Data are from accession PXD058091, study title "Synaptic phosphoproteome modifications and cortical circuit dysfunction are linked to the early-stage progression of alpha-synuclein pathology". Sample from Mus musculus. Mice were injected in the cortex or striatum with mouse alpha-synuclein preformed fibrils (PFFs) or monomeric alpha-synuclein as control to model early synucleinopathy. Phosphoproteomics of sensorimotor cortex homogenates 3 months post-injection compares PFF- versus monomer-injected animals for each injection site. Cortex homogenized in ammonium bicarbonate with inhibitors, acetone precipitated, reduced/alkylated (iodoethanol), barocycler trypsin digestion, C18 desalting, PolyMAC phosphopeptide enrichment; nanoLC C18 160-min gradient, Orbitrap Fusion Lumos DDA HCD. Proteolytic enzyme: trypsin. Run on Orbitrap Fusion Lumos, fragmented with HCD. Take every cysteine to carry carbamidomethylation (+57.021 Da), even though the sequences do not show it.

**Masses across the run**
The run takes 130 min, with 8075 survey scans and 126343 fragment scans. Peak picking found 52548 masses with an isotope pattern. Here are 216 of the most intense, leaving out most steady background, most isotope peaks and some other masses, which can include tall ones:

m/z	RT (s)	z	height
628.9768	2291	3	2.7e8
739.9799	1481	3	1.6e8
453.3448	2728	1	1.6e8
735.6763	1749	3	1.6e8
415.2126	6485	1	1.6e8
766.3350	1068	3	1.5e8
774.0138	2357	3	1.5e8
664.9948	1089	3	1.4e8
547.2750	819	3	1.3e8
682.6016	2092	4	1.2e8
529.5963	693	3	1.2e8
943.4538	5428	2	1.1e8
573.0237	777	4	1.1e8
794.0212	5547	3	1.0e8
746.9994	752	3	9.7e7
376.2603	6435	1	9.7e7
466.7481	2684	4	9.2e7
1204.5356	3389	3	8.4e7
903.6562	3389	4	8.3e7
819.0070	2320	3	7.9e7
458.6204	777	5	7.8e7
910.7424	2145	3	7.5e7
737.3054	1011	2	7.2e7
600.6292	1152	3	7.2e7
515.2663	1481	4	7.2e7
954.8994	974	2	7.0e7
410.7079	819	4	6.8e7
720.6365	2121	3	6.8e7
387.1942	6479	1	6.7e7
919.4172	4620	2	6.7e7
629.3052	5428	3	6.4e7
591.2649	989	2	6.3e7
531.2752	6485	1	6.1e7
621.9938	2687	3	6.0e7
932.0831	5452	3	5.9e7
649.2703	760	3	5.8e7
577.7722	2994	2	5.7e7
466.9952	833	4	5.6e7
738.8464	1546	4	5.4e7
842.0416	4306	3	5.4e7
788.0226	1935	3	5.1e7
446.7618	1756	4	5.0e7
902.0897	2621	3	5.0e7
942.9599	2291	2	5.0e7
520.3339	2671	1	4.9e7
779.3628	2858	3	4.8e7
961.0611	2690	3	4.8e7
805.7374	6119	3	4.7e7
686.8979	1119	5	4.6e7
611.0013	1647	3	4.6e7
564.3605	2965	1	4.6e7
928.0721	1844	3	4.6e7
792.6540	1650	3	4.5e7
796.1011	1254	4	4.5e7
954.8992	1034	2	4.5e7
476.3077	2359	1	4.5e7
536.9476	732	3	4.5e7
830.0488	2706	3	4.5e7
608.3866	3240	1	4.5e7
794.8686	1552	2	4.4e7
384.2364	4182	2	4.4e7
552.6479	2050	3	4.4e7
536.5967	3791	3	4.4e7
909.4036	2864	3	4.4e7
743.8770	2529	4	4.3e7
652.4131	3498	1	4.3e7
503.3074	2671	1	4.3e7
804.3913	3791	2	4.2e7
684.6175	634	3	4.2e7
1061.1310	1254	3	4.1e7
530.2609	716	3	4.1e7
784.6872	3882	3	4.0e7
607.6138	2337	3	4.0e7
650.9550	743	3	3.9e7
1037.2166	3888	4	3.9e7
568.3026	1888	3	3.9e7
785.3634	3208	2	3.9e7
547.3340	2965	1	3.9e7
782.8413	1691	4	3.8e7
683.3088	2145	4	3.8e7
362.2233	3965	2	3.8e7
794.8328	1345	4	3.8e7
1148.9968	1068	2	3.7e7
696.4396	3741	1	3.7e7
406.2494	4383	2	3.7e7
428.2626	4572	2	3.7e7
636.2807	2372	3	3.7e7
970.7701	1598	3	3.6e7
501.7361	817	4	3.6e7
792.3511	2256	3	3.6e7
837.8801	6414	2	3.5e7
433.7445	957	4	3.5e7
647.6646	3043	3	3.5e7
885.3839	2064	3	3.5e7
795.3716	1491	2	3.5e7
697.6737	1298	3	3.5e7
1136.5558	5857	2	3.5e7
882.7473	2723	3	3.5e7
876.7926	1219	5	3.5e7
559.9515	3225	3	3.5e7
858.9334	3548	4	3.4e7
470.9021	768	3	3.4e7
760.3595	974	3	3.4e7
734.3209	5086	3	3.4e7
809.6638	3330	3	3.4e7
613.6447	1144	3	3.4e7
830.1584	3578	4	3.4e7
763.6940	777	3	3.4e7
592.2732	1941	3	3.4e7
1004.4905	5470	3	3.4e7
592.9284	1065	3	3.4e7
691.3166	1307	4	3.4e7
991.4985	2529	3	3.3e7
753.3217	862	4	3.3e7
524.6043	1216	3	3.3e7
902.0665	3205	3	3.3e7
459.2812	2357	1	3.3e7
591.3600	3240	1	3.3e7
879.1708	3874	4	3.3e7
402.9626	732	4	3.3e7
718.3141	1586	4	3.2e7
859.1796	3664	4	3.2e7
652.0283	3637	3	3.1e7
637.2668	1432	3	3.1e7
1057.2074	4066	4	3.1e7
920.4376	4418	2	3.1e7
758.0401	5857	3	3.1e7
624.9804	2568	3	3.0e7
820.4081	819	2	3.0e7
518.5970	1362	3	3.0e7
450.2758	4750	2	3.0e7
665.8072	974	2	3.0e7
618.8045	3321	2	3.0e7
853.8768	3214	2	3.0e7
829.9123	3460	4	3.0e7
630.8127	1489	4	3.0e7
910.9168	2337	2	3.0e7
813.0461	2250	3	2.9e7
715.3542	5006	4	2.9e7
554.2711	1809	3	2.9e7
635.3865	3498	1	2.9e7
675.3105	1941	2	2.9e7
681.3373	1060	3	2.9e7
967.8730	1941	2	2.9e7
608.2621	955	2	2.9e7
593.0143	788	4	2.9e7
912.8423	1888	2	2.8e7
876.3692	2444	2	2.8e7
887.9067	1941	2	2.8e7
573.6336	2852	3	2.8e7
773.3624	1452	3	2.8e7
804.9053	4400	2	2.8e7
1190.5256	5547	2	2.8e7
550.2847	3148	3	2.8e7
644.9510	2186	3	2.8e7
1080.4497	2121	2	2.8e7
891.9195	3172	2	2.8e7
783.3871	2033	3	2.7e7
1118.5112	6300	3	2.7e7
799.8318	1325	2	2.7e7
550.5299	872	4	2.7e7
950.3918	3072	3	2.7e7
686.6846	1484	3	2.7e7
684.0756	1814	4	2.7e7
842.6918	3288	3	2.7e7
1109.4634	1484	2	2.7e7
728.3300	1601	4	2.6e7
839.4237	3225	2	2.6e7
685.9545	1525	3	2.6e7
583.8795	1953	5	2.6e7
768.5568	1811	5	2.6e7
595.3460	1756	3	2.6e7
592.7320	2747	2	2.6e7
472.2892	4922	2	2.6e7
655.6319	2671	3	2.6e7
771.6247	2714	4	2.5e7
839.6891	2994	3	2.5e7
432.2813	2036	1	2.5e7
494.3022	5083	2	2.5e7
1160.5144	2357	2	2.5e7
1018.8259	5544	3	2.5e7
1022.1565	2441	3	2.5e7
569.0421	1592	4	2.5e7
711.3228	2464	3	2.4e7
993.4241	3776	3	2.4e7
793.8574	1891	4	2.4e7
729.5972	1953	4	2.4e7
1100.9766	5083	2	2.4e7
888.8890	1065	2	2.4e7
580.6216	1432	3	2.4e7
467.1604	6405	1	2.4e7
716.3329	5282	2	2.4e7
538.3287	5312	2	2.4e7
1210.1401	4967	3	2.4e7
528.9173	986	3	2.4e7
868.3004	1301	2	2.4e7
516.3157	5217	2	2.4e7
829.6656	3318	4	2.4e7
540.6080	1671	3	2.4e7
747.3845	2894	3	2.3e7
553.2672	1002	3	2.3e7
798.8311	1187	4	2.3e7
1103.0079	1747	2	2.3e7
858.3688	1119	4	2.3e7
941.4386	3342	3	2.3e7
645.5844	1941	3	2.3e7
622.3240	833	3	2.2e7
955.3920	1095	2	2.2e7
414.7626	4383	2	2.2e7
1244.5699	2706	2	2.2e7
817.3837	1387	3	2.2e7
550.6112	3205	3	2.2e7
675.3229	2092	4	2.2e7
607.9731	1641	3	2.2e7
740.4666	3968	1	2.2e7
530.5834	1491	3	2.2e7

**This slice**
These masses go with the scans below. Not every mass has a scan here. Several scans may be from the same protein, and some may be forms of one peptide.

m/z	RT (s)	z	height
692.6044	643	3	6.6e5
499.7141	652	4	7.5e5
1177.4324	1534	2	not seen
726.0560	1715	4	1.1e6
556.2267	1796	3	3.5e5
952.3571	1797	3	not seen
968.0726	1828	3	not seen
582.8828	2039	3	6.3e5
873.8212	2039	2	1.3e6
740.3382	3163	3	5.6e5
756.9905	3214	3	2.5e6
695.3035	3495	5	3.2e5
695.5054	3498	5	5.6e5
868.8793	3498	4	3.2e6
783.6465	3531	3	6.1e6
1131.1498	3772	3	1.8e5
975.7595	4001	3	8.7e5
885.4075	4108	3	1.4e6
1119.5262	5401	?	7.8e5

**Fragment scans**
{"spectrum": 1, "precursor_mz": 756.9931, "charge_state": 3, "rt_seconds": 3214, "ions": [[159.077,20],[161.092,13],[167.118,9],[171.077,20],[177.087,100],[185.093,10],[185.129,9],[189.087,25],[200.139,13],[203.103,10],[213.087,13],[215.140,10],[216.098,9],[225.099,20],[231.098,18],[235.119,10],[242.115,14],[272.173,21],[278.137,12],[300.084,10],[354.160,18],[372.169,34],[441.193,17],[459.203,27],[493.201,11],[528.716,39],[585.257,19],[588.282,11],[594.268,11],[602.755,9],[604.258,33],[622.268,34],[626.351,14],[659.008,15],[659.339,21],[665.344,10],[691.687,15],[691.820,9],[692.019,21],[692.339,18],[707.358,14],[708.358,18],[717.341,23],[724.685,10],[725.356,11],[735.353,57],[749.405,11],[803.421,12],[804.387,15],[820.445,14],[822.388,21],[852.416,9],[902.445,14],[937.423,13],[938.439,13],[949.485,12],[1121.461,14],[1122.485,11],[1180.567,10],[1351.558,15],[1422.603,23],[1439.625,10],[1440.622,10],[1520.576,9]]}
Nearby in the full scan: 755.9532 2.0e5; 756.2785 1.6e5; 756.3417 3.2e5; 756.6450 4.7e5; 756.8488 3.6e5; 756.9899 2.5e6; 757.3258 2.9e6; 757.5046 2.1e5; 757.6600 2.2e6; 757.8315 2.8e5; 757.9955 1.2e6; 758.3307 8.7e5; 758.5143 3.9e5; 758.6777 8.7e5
Sequences that fit:
1) FSHSYLSDS(ph)DTEAKLTETSA | more likely than not
2) FSHSYLSDSDT(ph)EAKLTETSA | less likely
From: Unconventional myosin-XVIIIa (Myo18a, Q9JMH9)
What each peak is, taking the likeliest candidate: 159.077 = y2-H2O, 161.092 = internal TS-CO, 171.077 = internal TS-H2O, 177.087 = y2, 189.087 = internal TS, 200.139 = internal AK, 203.103 = internal TE-CO, 213.087 = internal TE-H2O, 215.140 = internal LT, 225.099 = internal SH, 231.098 = internal TE, 278.137 = y3, 354.160 = b3-H2O, 372.169 = b3, 441.193 = b4-H2O, 459.203 = b4, 594.268 = a5, 604.258 = b5-H2O, 622.268 = b5, 707.358 = a6, 717.341 = b6-H2O, 735.353 = b6, 749.405 = y7, 803.421 = y8-NH3, 804.387 = b7-H2O, 820.445 = y8, 822.388 = b7, 937.423 = b8, 949.485 = y9, 1121.461 = b10-H3PO4, 1351.558 = b12-H3PO4, 1422.603 = b13-H3PO4, 1520.576 = b13

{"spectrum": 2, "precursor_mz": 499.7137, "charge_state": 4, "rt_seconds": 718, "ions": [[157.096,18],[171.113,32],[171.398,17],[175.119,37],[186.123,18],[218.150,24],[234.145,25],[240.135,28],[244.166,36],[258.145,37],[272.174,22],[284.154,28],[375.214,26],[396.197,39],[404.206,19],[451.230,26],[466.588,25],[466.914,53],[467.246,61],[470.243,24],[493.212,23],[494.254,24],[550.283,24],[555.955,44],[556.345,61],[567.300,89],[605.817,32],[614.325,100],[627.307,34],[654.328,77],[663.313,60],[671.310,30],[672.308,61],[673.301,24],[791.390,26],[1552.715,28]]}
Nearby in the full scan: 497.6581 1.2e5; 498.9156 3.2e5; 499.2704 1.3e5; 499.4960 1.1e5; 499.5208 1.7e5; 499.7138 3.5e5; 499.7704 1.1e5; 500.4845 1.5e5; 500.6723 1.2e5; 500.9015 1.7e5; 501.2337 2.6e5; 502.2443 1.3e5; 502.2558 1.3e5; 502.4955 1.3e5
Sequences that fit:
1) S(ph)TANHDSESPVHSPSAHR | less likely
2) STANHDSES(ph)PVHSPSAHR | less likely
3) ST(ph)ANHDSESPVHSPSAHR | less likely
4) STANHDS(ph)ESPVHSPSAHR | less likely
From: Lysosomal-trafficking regulator (Lyst, P97412)
What each peak is, taking the likeliest candidate: 175.119 = y1, 284.154 = y5++, 396.197 = y7++, 470.243 = y4, 493.212 = b5-H3PO4, 494.254 = y9++, 550.283 = y5-NH3, 567.300 = y5, 654.328 = y6, 791.390 = y7

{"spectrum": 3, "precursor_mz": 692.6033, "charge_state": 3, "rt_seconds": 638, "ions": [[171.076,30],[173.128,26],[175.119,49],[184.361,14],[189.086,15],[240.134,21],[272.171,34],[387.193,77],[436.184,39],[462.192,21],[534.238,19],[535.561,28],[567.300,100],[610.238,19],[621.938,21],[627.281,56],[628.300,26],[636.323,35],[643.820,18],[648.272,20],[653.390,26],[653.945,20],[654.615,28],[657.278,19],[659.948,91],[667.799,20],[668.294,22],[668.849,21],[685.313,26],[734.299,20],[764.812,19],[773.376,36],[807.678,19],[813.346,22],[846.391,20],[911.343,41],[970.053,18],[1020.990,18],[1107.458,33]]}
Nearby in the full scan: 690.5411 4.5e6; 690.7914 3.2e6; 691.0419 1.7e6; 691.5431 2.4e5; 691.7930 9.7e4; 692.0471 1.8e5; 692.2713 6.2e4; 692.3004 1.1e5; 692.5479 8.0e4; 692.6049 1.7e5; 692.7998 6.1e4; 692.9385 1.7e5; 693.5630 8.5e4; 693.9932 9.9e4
Sequences that fit:
1) STANHDSES(ph)PVHS(ph)PSAHR | more likely than not
2) STANHDS(ph)ESPVHS(ph)PSAHR | less likely
3) S(ph)TANHDSESPVHS(ph)PSAHR | less likely
From: Lysosomal-trafficking regulator (Lyst, P97412)
What each peak is, taking the likeliest candidate: 171.076 = b2-H2O, 175.119 = y1, 189.086 = b2, 387.193 = y7-H3PO4++, 436.184 = y7++, 534.238 = y9++, 567.300 = y5, 636.323 = y6-H3PO4, 659.948 = precursor-H3PO4+++, 734.299 = y6, 773.376 = y7-H3PO4, 911.343 = b9-H3PO4, 1107.458 = b11-H3PO4

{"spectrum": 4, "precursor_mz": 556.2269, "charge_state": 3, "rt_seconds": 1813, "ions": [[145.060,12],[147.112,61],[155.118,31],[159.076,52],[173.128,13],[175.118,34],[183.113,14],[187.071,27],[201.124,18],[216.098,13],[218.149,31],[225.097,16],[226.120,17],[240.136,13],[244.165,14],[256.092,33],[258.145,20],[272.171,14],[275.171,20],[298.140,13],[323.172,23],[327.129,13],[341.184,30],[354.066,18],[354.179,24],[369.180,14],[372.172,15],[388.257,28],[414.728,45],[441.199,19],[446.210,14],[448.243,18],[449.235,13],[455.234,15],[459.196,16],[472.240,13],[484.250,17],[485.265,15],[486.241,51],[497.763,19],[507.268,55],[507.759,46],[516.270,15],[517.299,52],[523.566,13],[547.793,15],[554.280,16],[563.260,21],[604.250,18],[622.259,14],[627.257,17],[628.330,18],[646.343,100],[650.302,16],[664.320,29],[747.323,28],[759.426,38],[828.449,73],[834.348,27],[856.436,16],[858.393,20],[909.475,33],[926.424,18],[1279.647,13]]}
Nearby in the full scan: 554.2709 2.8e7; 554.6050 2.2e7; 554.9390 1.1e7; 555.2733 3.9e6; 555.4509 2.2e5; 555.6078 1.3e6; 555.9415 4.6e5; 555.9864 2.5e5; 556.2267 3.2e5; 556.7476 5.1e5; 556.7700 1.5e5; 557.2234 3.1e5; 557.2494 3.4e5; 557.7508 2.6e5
Sequences that fit:
1) FSHSYLS(ph)DSDTEAK | highly likely
2) FSHSYLSDS(ph)DTEAK | less likely
From: Unconventional myosin-XVIIIa (Myo18a, Q9JMH9)
What each peak is, taking the likeliest candidate: 147.112 = y1, 201.124 = y2-NH3, 218.149 = y2, 372.172 = b3, 448.243 = y4, 459.196 = b4, 523.566 = precursor-H3PO4+++, 563.260 = y5, 604.250 = b5-H2O, 622.259 = b5, 650.302 = y6, 747.323 = y7-H2O, 834.348 = y8-H3PO4

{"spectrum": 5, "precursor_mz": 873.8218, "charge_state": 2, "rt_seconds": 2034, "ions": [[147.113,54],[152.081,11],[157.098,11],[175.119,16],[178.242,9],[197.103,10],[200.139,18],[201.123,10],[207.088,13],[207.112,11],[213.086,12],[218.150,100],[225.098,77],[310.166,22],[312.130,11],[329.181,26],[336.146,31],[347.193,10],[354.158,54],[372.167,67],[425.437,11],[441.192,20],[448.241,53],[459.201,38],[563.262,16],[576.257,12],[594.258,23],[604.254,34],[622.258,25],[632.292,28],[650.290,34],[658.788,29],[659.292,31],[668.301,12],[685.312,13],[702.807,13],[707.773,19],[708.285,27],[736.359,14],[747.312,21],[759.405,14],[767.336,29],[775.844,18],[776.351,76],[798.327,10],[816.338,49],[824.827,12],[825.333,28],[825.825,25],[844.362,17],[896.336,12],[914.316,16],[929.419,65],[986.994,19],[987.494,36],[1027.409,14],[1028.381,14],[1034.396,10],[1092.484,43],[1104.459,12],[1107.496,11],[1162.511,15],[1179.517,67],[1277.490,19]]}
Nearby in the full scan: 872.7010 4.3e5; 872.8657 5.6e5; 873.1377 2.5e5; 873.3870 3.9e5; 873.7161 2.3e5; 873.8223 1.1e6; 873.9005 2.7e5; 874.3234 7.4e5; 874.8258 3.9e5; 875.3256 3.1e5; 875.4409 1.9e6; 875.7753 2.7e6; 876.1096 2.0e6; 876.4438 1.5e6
Compared with scan 4, this peptide measures about 79.97 Da heavier. The peaks in common include that scan's b3, b4, b5, y1, y2, y4 and y5.
Sequences that fit:
1) FSHSYLS(ph)DS(ph)DTEAK | almost certain
From: Unconventional myosin-XVIIIa (Myo18a, Q9JMH9)
What each peak is: 147.113 = y1, 200.139 = y2-H2O, 201.123 = y2-NH3, 207.112 = a2, 218.150 = y2, 312.130 = internal SHS, 329.181 = y3-H2O, 347.193 = y3, 354.158 = b3-H2O, 372.167 = b3, 441.192 = b4-H2O, 448.241 = y4, 459.201 = b4, 563.262 = y5, 604.254 = b5-H2O, 622.258 = b5, 632.292 = y6-H3PO4, 707.773 = y12-H3PO4++, 747.312 = y7-H3PO4, 824.827 = precursor-H3PO4++, 914.316 = y8-H3PO4, 1277.490 = y11-H3PO4

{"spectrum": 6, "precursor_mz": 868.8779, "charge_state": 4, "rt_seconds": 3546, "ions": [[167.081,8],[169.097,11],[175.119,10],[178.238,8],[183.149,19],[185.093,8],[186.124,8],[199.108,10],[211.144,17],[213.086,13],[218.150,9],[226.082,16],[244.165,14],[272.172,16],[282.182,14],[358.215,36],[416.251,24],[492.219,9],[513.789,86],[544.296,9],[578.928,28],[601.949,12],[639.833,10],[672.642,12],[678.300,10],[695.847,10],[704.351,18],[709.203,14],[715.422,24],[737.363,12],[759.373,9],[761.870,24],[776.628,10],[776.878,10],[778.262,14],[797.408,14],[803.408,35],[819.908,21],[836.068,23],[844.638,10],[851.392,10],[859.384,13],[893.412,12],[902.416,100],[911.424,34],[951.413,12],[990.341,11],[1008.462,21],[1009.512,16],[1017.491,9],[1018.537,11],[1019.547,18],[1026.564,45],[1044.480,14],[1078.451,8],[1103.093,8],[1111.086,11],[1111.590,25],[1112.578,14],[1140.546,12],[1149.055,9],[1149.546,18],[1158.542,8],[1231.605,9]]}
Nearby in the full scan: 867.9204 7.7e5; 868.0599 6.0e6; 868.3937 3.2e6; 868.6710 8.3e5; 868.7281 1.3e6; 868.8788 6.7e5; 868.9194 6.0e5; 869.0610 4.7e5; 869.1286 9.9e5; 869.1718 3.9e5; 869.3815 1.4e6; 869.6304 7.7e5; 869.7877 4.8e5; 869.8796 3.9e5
Sequences that fit:
1) SSS(ph)PTSHWKPLAPDPS(ph)DDEHDPVDSISRPR | about even
2) S(ph)SSPTSHWKPLAPDPS(ph)DDEHDPVDSISRPR | less likely
3) SS(ph)SPTSHWKPLAPDPS(ph)DDEHDPVDSISRPR | less likely
4) SSSPTS(ph)HWKPLAPDPS(ph)DDEHDPVDSISRPR | less likely
From: Unconventional myosin-XVIIIa (Myo18a, Q9JMH9), if the peptide is right
What each peak is, taking the likeliest candidate: 169.097 = internal AP, 175.119 = y1, 183.149 = internal PL-CO, 185.093 = internal PD-CO, 199.108 = internal PT, 211.144 = internal PL, 213.086 = internal PD, 272.172 = y2, 282.182 = internal PLA, 358.215 = y6++, 513.789 = y9++, 639.833 = y11++, 695.847 = y12-NH3++, 704.351 = y12++, 715.422 = y6, 737.363 = b14-H3PO4++, 761.870 = y13++, 902.416 = y16-H3PO4++, 951.413 = y16++, 1008.462 = y18-H3PO4++, 1026.564 = y9, 1044.480 = y27+++, 1149.055 = y21-H3PO4++

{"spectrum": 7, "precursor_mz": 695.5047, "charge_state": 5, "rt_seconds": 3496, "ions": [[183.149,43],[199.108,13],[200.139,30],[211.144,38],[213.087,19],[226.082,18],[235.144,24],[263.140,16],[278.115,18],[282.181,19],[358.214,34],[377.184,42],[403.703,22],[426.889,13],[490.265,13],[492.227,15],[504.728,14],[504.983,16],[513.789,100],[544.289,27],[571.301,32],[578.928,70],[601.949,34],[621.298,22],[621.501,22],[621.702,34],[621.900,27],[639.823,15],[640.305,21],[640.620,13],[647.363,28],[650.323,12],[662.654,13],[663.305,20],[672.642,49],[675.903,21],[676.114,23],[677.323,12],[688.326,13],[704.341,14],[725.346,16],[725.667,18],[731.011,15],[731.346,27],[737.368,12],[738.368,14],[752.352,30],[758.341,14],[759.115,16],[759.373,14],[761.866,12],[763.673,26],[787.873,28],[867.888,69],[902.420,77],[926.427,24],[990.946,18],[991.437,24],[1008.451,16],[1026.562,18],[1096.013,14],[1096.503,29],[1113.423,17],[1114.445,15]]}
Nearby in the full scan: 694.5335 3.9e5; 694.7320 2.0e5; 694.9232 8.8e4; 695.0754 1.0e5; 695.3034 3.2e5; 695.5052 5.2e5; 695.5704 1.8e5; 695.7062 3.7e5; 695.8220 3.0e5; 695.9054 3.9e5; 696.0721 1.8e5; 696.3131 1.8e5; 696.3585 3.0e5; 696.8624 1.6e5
Sequences that fit:
1) SSS(ph)PTSHWKPLAPDPS(ph)DDEHDPVDSISRPR with an M+1 precursor | about even
2) SS(ph)SPTSHWKPLAPDPS(ph)DDEHDPVDSISRPR with an M+1 precursor | less likely
3) S(ph)SSPTSHWKPLAPDPS(ph)DDEHDPVDSISRPR with an M+1 precursor | less likely
4) SSSPTS(ph)HWKPLAPDPS(ph)DDEHDPVDSISRPR with an M+1 precursor | less likely
From: Unconventional myosin-XVIIIa (Myo18a, Q9JMH9), if the peptide is right
What each peak is, taking the likeliest candidate: 282.181 = internal PLA, 358.214 = y6++, 426.889 = y11+++, 513.789 = y9++, 571.301 = y10++, 639.823 = y11++, 704.341 = y12++, 737.368 = b14-H3PO4++, 761.866 = y13++, 902.420 = y16-H3PO4++, 1008.451 = y18-H3PO4++, 1026.562 = y9

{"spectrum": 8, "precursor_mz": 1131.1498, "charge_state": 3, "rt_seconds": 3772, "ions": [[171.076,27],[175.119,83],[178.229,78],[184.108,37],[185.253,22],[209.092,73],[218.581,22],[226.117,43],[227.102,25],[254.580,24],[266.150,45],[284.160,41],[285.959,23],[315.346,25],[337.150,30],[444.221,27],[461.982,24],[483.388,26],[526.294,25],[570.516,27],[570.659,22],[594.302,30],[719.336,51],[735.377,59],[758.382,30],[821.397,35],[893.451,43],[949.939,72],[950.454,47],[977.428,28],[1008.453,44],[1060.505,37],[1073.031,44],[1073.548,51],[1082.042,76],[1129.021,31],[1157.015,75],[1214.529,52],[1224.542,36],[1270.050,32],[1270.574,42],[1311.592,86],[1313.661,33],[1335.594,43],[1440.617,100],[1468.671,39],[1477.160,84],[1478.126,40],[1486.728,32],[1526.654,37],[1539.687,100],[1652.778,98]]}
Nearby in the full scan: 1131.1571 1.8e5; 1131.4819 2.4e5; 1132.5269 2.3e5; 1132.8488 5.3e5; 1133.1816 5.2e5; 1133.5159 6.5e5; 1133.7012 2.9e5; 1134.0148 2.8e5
Sequences that fit:
1) NKPSVLEDS(ph)S(ph)FEGAEGDRPEVTESINPGDR | about even
2) NKPS(ph)VLEDS(ph)SFEGAEGDRPEVTESINPGDR | less likely
3) NKPS(ph)VLEDSS(ph)FEGAEGDRPEVTESINPGDR | less likely
From: Lysosomal-trafficking regulator (Lyst, P97412)
What each peak is, taking the likeliest candidate: 175.119 = y1, 226.117 = b2-NH3, 444.221 = y4, 526.294 = b5, 735.377 = y13++, 758.382 = y7, 821.397 = y15++, 949.939 = y18++, 1526.654 = y27++

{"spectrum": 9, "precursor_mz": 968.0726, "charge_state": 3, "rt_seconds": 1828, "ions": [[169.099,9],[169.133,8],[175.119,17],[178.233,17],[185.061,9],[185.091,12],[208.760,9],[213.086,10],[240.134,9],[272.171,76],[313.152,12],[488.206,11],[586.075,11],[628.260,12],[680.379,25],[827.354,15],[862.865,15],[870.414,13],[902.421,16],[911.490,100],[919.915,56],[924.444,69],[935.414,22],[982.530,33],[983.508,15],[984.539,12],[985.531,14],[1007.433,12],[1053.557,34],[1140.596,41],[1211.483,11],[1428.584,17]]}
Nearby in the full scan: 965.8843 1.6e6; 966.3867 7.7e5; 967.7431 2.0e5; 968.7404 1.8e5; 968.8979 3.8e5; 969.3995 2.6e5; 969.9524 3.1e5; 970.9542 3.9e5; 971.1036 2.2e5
Sequences that fit:
1) SRDES(ph)ASETST(ph)PSEHSAAPSPQVEVR with an M+1 precursor | less likely
2) SRDES(ph)ASETSTPS(ph)EHSAAPSPQVEVR with an M+1 precursor | less likely
3) SRDESAS(ph)ETST(ph)PSEHSAAPSPQVEVR with an M+1 precursor | less likely
4) SRDES(ph)ASETS(ph)TPSEHSAAPSPQVEVR with an M+1 precursor | less likely
From: Unconventional myosin-XVIIIa (Myo18a, Q9JMH9), if the peptide is right
What each peak is, taking the likeliest candidate: 175.119 = y1, 240.134 = internal AAP, 488.206 = b4, 628.260 = b6-H3PO4, 911.490 = y8, 982.530 = y9, 1053.557 = y10, 1140.596 = y11

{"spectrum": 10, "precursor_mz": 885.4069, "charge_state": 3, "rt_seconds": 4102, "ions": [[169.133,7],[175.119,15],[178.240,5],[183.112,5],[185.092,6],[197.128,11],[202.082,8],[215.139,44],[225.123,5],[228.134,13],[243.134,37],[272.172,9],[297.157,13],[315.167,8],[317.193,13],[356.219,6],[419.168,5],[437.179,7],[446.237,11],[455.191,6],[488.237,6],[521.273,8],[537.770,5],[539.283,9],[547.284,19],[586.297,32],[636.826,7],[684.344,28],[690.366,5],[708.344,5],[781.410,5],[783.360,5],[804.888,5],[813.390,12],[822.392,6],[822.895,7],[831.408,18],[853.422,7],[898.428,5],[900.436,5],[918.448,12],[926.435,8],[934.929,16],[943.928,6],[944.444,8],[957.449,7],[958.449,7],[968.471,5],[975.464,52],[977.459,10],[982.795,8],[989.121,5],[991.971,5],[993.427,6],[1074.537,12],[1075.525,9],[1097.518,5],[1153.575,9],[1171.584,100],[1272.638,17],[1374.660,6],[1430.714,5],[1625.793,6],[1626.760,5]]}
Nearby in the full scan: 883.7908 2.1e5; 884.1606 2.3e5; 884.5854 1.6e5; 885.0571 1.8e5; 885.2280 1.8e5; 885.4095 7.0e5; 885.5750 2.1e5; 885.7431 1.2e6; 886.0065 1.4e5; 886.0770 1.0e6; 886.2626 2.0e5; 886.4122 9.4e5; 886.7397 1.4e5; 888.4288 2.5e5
Sequences that fit:
1) ELLNSLGGES(ph)SGGTTPVGSFHTEAAR | about even
2) ELLNSLGGESS(ph)GGTTPVGSFHTEAAR | about even
From: Rho guanine nucleotide exchange factor 11 (Arhgef11, Q68FM7)
What each peak is, taking the likeliest candidate: 169.133 = internal PV-CO, 175.119 = y1, 197.128 = internal PV, 202.082 = internal NS, 215.139 = a2, 225.123 = b2-H2O, 228.134 = internal LN, 243.134 = b2, 297.157 = internal LNS-H2O, 315.167 = internal LNS, 317.193 = y3, 356.219 = b3, 446.237 = y4, 488.237 = y9++, 537.770 = y10++, 539.283 = b5-H2O, 547.284 = y5, 586.297 = y11++, 636.826 = y12++, 684.344 = y6, 822.392 = y17-H3PO4++, 822.895 = y17-H3PO4++ isotope, 831.408 = y7, 900.436 = y8-H2O, 918.448 = y8, 943.928 = y20-H3PO4++, 957.449 = y9-H2O, 958.449 = y9-H2O isotope, 975.464 = y9, 1074.537 = y10, 1153.575 = y11-H2O, 1171.584 = y11, 1272.638 = y12, 1430.714 = y14

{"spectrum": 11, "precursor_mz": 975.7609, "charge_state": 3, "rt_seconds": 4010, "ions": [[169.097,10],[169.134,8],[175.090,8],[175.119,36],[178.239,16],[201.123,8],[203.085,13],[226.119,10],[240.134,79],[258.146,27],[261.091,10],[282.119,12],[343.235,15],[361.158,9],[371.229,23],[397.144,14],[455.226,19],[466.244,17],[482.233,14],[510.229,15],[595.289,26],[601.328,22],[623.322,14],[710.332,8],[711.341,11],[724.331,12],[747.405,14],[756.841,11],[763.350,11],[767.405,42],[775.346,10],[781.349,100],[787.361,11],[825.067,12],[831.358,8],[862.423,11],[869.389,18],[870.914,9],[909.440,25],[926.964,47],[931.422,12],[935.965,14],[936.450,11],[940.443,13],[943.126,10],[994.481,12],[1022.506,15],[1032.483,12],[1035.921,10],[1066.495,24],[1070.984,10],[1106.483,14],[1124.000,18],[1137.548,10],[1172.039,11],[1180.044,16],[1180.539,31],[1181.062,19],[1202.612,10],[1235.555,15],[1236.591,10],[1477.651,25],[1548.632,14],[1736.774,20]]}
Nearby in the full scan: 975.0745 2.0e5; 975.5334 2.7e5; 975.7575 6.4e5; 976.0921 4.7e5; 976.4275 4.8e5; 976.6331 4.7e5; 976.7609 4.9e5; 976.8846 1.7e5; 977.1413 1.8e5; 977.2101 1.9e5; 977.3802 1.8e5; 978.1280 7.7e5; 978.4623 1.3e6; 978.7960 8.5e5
Sequences that fit:
1) GSIILDS(ph)GHLSTASSS(ph)DDLKGEEGSFR | less likely
2) GSIILDS(ph)GHLSTASS(ph)SDDLKGEEGSFR | less likely
3) GSIILDSGHLS(ph)TASSS(ph)DDLKGEEGSFR | less likely
4) GSIILDSGHLSTAS(ph)S(ph)SDDLKGEEGSFR | less likely
From: Unconventional myosin-XVIIIa (Myo18a, Q9JMH9), if the peptide is right
What each peak is, taking the likeliest candidate: 175.119 = y1, 240.134 = b3-H2O, 258.146 = b3, 343.235 = a4, 371.229 = b4, 455.226 = y8++, 466.244 = y4, 595.289 = y5, 710.332 = b14++, 724.331 = y6, 763.350 = y7-H2O, 781.349 = y7, 909.440 = y8, 1022.506 = y9, 1137.548 = y10, 1235.555 = y11-NH3

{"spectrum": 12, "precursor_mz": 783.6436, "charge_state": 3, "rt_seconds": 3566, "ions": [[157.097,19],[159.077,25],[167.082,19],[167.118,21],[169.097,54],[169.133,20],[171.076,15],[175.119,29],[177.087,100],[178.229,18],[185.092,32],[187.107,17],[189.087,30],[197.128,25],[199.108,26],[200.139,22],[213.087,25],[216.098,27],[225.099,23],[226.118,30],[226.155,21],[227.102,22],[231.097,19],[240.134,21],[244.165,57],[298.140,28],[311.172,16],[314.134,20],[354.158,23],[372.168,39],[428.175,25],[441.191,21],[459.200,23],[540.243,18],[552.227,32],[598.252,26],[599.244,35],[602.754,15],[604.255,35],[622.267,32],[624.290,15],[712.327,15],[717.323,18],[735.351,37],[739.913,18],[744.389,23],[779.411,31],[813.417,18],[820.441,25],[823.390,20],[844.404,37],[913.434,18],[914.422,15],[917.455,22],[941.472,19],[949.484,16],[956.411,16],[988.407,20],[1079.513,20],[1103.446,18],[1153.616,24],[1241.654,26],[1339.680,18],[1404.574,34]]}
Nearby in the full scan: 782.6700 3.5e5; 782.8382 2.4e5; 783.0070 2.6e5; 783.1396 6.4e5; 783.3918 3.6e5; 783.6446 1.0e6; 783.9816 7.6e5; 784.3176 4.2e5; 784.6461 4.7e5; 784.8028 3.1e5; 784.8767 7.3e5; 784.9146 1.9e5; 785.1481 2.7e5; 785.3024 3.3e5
Sequences that fit:
1) FSHSYLS(ph)DS(ph)DTEAKLTETSA | about even
2) FSHSYLSDS(ph)DT(ph)EAKLTETSA | less likely
3) FSHSYLS(ph)DSDT(ph)EAKLTETSA | less likely
From: Unconventional myosin-XVIIIa (Myo18a, Q9JMH9)
What each peak is, taking the likeliest candidate: 159.077 = y2-H2O, 177.087 = y2, 354.158 = b3-H2O, 372.168 = b3, 441.191 = b4-H2O, 459.200 = b4, 604.255 = b5-H2O, 622.267 = b5, 717.323 = b6-H2O, 735.351 = b6, 820.441 = y8, 949.484 = y9

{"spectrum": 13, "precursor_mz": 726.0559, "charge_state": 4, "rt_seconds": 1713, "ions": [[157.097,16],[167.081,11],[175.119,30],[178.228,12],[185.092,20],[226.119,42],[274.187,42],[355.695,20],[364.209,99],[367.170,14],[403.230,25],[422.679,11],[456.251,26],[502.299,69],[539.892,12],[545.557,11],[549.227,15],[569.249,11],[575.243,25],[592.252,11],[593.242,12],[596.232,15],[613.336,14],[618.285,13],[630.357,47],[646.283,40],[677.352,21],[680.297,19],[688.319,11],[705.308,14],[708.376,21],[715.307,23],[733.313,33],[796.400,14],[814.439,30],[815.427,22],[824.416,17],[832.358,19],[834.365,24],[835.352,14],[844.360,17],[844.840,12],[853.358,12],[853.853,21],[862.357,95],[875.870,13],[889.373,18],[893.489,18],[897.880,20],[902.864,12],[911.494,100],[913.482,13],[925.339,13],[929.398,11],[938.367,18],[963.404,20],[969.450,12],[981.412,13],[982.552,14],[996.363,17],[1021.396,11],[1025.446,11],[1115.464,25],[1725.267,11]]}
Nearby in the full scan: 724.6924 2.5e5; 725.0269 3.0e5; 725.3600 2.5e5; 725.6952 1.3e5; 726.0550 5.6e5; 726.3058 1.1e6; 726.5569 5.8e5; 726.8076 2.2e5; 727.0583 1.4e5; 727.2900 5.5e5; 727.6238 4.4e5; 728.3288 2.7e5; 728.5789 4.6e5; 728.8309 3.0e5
Sequences that fit:
1) SRDESASETST(ph)PSEHS(ph)AAPSPQVEVR | less likely
2) SRDESASETSTPS(ph)EHS(ph)AAPSPQVEVR | less likely
3) SRDESASETST(ph)PS(ph)EHSAAPSPQVEVR | less likely
4) SRDESASETS(ph)T(ph)PSEHSAAPSPQVEVR | less likely
From: Unconventional myosin-XVIIIa (Myo18a, Q9JMH9), if the peptide is right
What each peak is, taking the likeliest candidate: 157.097 = internal PS-CO, 167.081 = internal PS-H2O, 175.119 = y1, 185.092 = internal PS, 226.119 = internal PQ, 274.187 = y2, 355.695 = y6-NH3++, 364.209 = y6++, 403.230 = y3, 422.679 = b8-H2O++, 456.251 = y8++, 502.299 = y4, 575.243 = b5, 613.336 = y5-NH3, 618.285 = a6, 630.357 = y5, 646.283 = b6, 715.307 = b7-H2O, 733.313 = b7, 814.439 = y7, 834.365 = a8, 862.357 = b8, 893.489 = y8-H2O, 911.494 = y8, 963.404 = b9

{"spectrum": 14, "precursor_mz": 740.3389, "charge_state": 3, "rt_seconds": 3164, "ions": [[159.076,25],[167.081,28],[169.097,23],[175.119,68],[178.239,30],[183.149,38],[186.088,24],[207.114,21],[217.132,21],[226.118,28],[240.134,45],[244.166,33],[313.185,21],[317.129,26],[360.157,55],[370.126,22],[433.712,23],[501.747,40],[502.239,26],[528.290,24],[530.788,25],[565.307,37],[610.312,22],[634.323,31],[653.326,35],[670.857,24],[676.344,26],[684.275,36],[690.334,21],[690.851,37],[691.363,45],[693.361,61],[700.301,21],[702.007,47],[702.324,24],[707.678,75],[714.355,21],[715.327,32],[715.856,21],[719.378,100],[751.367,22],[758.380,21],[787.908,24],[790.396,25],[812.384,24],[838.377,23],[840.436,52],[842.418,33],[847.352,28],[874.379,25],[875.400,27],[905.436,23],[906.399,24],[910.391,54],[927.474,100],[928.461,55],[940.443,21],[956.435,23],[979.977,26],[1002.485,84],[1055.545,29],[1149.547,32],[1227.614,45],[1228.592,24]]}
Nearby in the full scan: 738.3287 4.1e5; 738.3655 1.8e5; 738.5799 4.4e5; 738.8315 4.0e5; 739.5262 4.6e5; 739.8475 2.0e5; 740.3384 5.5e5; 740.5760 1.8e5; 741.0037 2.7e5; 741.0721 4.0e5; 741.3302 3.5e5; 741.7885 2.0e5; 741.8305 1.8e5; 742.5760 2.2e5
Sequences that fit:
1) YGS(ph)QEHPIGDKSFQNYIR | almost certain
From: Ras GTPase-activating protein 3 (Rasa3, Q60790)
What each peak is: 175.119 = y1, 528.290 = y8++, 565.307 = y4, 670.857 = y11++, 676.344 = y5-NH3, 684.275 = b6-H3PO4, 693.361 = y5, 707.678 = precursor-H3PO4+++, 719.378 = y12++, 787.908 = y13++, 840.436 = y6, 927.474 = y7, 1055.545 = y8, 1227.614 = y10

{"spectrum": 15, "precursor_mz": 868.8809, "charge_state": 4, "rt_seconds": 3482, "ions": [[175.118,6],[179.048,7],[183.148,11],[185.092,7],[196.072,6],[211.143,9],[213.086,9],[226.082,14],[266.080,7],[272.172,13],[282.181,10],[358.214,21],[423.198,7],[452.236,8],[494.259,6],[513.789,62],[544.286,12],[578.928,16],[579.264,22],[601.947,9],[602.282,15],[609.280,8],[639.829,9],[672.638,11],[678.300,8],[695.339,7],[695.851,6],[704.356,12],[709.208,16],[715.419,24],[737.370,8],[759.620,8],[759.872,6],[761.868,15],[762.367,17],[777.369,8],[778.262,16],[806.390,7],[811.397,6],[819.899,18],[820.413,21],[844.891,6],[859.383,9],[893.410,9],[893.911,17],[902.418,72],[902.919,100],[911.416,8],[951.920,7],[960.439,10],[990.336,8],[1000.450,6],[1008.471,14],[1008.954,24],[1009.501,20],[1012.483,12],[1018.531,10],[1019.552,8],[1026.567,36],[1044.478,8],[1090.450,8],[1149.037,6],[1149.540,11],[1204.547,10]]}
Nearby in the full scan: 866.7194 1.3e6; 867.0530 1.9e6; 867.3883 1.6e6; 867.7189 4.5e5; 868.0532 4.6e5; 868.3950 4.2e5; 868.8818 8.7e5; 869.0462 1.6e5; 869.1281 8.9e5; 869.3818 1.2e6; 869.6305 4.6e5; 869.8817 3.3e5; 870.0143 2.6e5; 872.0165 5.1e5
Sequences that fit:
1) SSS(ph)PTSHWKPLAPDPS(ph)DDEHDPVDSISRPR | about even
2) SS(ph)SPTSHWKPLAPDPS(ph)DDEHDPVDSISRPR | less likely
3) SSSPTS(ph)HWKPLAPDPS(ph)DDEHDPVDSISRPR | less likely
4) S(ph)SSPTSHWKPLAPDPS(ph)DDEHDPVDSISRPR | less likely
From: Unconventional myosin-XVIIIa (Myo18a, Q9JMH9), if the peptide is right
What each peak is, taking the likeliest candidate: 175.118 = y1, 272.172 = y2, 282.181 = internal PLA, 358.214 = y6++, 423.198 = internal PTSH, 494.259 = internal PLAPD, 513.789 = y9++, 609.280 = internal PTSHW, 639.829 = y11++, 695.339 = y12-H2O++, 704.356 = y12++, 715.419 = y6, 737.370 = internal PTSHWK, 761.868 = y13++, 762.367 = y13++ isotope, 902.418 = y16-H3PO4++, 902.919 = y16-H3PO4++ isotope, 1026.567 = y9, 1044.478 = y27+++, 1149.037 = y21-H3PO4++, 1149.540 = y21-H3PO4++ isotope

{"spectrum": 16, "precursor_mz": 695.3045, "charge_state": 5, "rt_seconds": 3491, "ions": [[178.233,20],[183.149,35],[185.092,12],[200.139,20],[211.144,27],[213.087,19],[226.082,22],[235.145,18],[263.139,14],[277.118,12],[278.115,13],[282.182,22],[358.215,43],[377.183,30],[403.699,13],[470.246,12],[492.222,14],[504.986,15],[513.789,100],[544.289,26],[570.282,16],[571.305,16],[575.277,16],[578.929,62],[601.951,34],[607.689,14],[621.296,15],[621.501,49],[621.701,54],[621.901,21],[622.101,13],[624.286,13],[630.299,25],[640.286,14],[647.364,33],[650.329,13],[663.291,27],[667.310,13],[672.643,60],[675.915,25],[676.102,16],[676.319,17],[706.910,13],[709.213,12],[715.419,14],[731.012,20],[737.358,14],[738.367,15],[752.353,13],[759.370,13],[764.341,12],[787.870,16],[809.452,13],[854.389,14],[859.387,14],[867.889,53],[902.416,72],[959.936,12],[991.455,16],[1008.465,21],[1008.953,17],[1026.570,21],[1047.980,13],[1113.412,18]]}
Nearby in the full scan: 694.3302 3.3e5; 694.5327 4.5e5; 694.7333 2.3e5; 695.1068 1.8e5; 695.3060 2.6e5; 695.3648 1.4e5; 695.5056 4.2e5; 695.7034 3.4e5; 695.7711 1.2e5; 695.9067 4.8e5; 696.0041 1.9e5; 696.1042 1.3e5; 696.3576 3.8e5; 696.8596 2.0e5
Sequences that fit:
1) SSS(ph)PTSHWKPLAPDPS(ph)DDEHDPVDSISRPR | less likely
2) S(ph)SSPTSHWKPLAPDPS(ph)DDEHDPVDSISRPR | less likely
3) SS(ph)SPTSHWKPLAPDPS(ph)DDEHDPVDSISRPR | less likely
4) SSSPTS(ph)HWKPLAPDPS(ph)DDEHDPVDSISRPR | less likely
From: Unconventional myosin-XVIIIa (Myo18a, Q9JMH9), if the peptide is right
What each peak is, taking the likeliest candidate: 282.182 = internal PLA, 358.215 = y6++, 513.789 = y9++, 571.305 = y10++, 715.419 = y6, 737.358 = b14-H3PO4++, 902.416 = y16-H3PO4++, 959.936 = y17-H3PO4++, 1008.465 = y18-H3PO4++, 1026.570 = y9

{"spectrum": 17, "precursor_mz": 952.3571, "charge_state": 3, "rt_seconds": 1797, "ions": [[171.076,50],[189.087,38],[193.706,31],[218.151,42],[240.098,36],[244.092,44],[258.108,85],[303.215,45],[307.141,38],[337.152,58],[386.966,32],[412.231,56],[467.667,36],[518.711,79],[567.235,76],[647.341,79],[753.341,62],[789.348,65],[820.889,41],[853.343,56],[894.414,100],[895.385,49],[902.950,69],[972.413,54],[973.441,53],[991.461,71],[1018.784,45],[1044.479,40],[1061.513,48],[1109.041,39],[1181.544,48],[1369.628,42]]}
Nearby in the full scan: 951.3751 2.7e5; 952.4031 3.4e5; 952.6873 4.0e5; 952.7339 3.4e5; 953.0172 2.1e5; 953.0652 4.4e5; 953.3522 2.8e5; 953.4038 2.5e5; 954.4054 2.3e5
Sequences that fit:
1) STS(ph)APLT(ph)DS(ph)EKSDDHGSFPEDHAGK | less likely
2) STS(ph)APLTDS(ph)EKS(ph)DDHGSFPEDHAGK | less likely
3) STS(ph)APLT(ph)DSEKS(ph)DDHGSFPEDHAGK | less likely
4) STSAPLT(ph)DS(ph)EKS(ph)DDHGSFPEDHAGK | less likely
From: Rho GTPase-activating protein 32 (Arhgap32, Q811P8), if the peptide is right
What each peak is, taking the likeliest candidate: 171.076 = b2-H2O, 189.087 = b2, 258.108 = b3-H3PO4, 412.231 = y4, 753.341 = y7, 1044.479 = y10, 1181.544 = y11

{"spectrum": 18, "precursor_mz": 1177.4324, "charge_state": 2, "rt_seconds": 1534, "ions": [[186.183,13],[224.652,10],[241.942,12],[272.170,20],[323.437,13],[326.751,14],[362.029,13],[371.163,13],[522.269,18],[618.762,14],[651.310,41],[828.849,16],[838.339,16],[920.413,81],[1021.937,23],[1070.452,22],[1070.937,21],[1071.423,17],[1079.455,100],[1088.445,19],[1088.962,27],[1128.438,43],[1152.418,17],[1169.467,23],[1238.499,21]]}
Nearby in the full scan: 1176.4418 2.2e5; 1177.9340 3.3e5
Sequences that fit:
1) DVGTEPRS(ph)DDDS(ph)PGDESYPR | about even
2) DVGT(ph)EPRSDDDS(ph)PGDESYPR | less likely
From: Lysosomal-trafficking regulator (Lyst, P97412)
What each peak is, taking the likeliest candidate: 272.170 = y2, 522.269 = y4, 651.310 = y5, 920.413 = y8, 1070.937 = y19-H3PO4++, 1128.438 = precursor-H3PO4++, 1152.418 = b10, 1169.467 = b11-H3PO4

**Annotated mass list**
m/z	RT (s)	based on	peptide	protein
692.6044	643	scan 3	STANHDSES(ph)PVHS(ph)PSAHR (site uncertain)	Lyst
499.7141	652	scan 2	S(ph)TANHDSESPVHSPSAHR (site uncertain)	Lyst
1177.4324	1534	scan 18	DVGTEPRS(ph)DDDS(ph)PGDESYPR (site uncertain)	Lyst
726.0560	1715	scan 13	SRDESASETST(ph)PSEHS(ph)AAPSPQVEVR (only a guess)	Myo18a, if the peptide is right
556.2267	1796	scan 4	FSHSYLS(ph)DSDTEAK (site uncertain)	Myo18a
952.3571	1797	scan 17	STS(ph)APLT(ph)DS(ph)EKSDDHGSFPEDHAGK (only a guess)	Arhgap32, if the peptide is right
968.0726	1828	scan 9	SRDES(ph)ASETST(ph)PSEHSAAPSPQVEVR with an M+1 precursor (only a guess)	Myo18a, if the peptide is right
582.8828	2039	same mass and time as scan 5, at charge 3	FSHSYLS(ph)DS(ph)DTEAK	Myo18a
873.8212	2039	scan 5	FSHSYLS(ph)DS(ph)DTEAK	Myo18a
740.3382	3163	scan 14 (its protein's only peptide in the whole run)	YGS(ph)QEHPIGDKSFQNYIR	Rasa3 (rests on one peptide)
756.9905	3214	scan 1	FSHSYLSDS(ph)DTEAKLTETSA (site uncertain)	Myo18a
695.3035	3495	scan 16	SSS(ph)PTSHWKPLAPDPS(ph)DDEHDPVDSISRPR (only a guess)	Myo18a, if the peptide is right
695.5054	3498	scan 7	SSS(ph)PTSHWKPLAPDPS(ph)DDEHDPVDSISRPR with an M+1 precursor (only a guess)	Myo18a, if the peptide is right
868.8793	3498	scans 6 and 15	SSS(ph)PTSHWKPLAPDPS(ph)DDEHDPVDSISRPR (only a guess)	Myo18a, if the peptide is right
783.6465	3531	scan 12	FSHSYLS(ph)DS(ph)DTEAKLTETSA (site uncertain)	Myo18a
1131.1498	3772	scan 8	NKPSVLEDS(ph)S(ph)FEGAEGDRPEVTESINPGDR (site uncertain)	Lyst
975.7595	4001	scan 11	GSIILDS(ph)GHLSTASSS(ph)DDLKGEEGSFR (only a guess)	Myo18a, if the peptide is right
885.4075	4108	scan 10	ELLNSLGGES(ph)SGGTTPVGSFHTEAAR (site uncertain)	Arhgef11
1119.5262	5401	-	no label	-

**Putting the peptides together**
- Scans 1, 4, 5 and 12: 2 peptides of Unconventional myosin-XVIIIa (Myo18a, Q9JMH9). These scans cover residues 2031-2050 of its 2050 residues. Scans 6, 7, 9, 11, 13, 15 and 16 may belong here too.
- Scans 2, 3, 8 and 18: 3 peptides of Lysosomal-trafficking regulator (Lyst, P97412). These scans cover residues 1495-1524, 2196-2215 and 2552-2569 of its 3788 residues.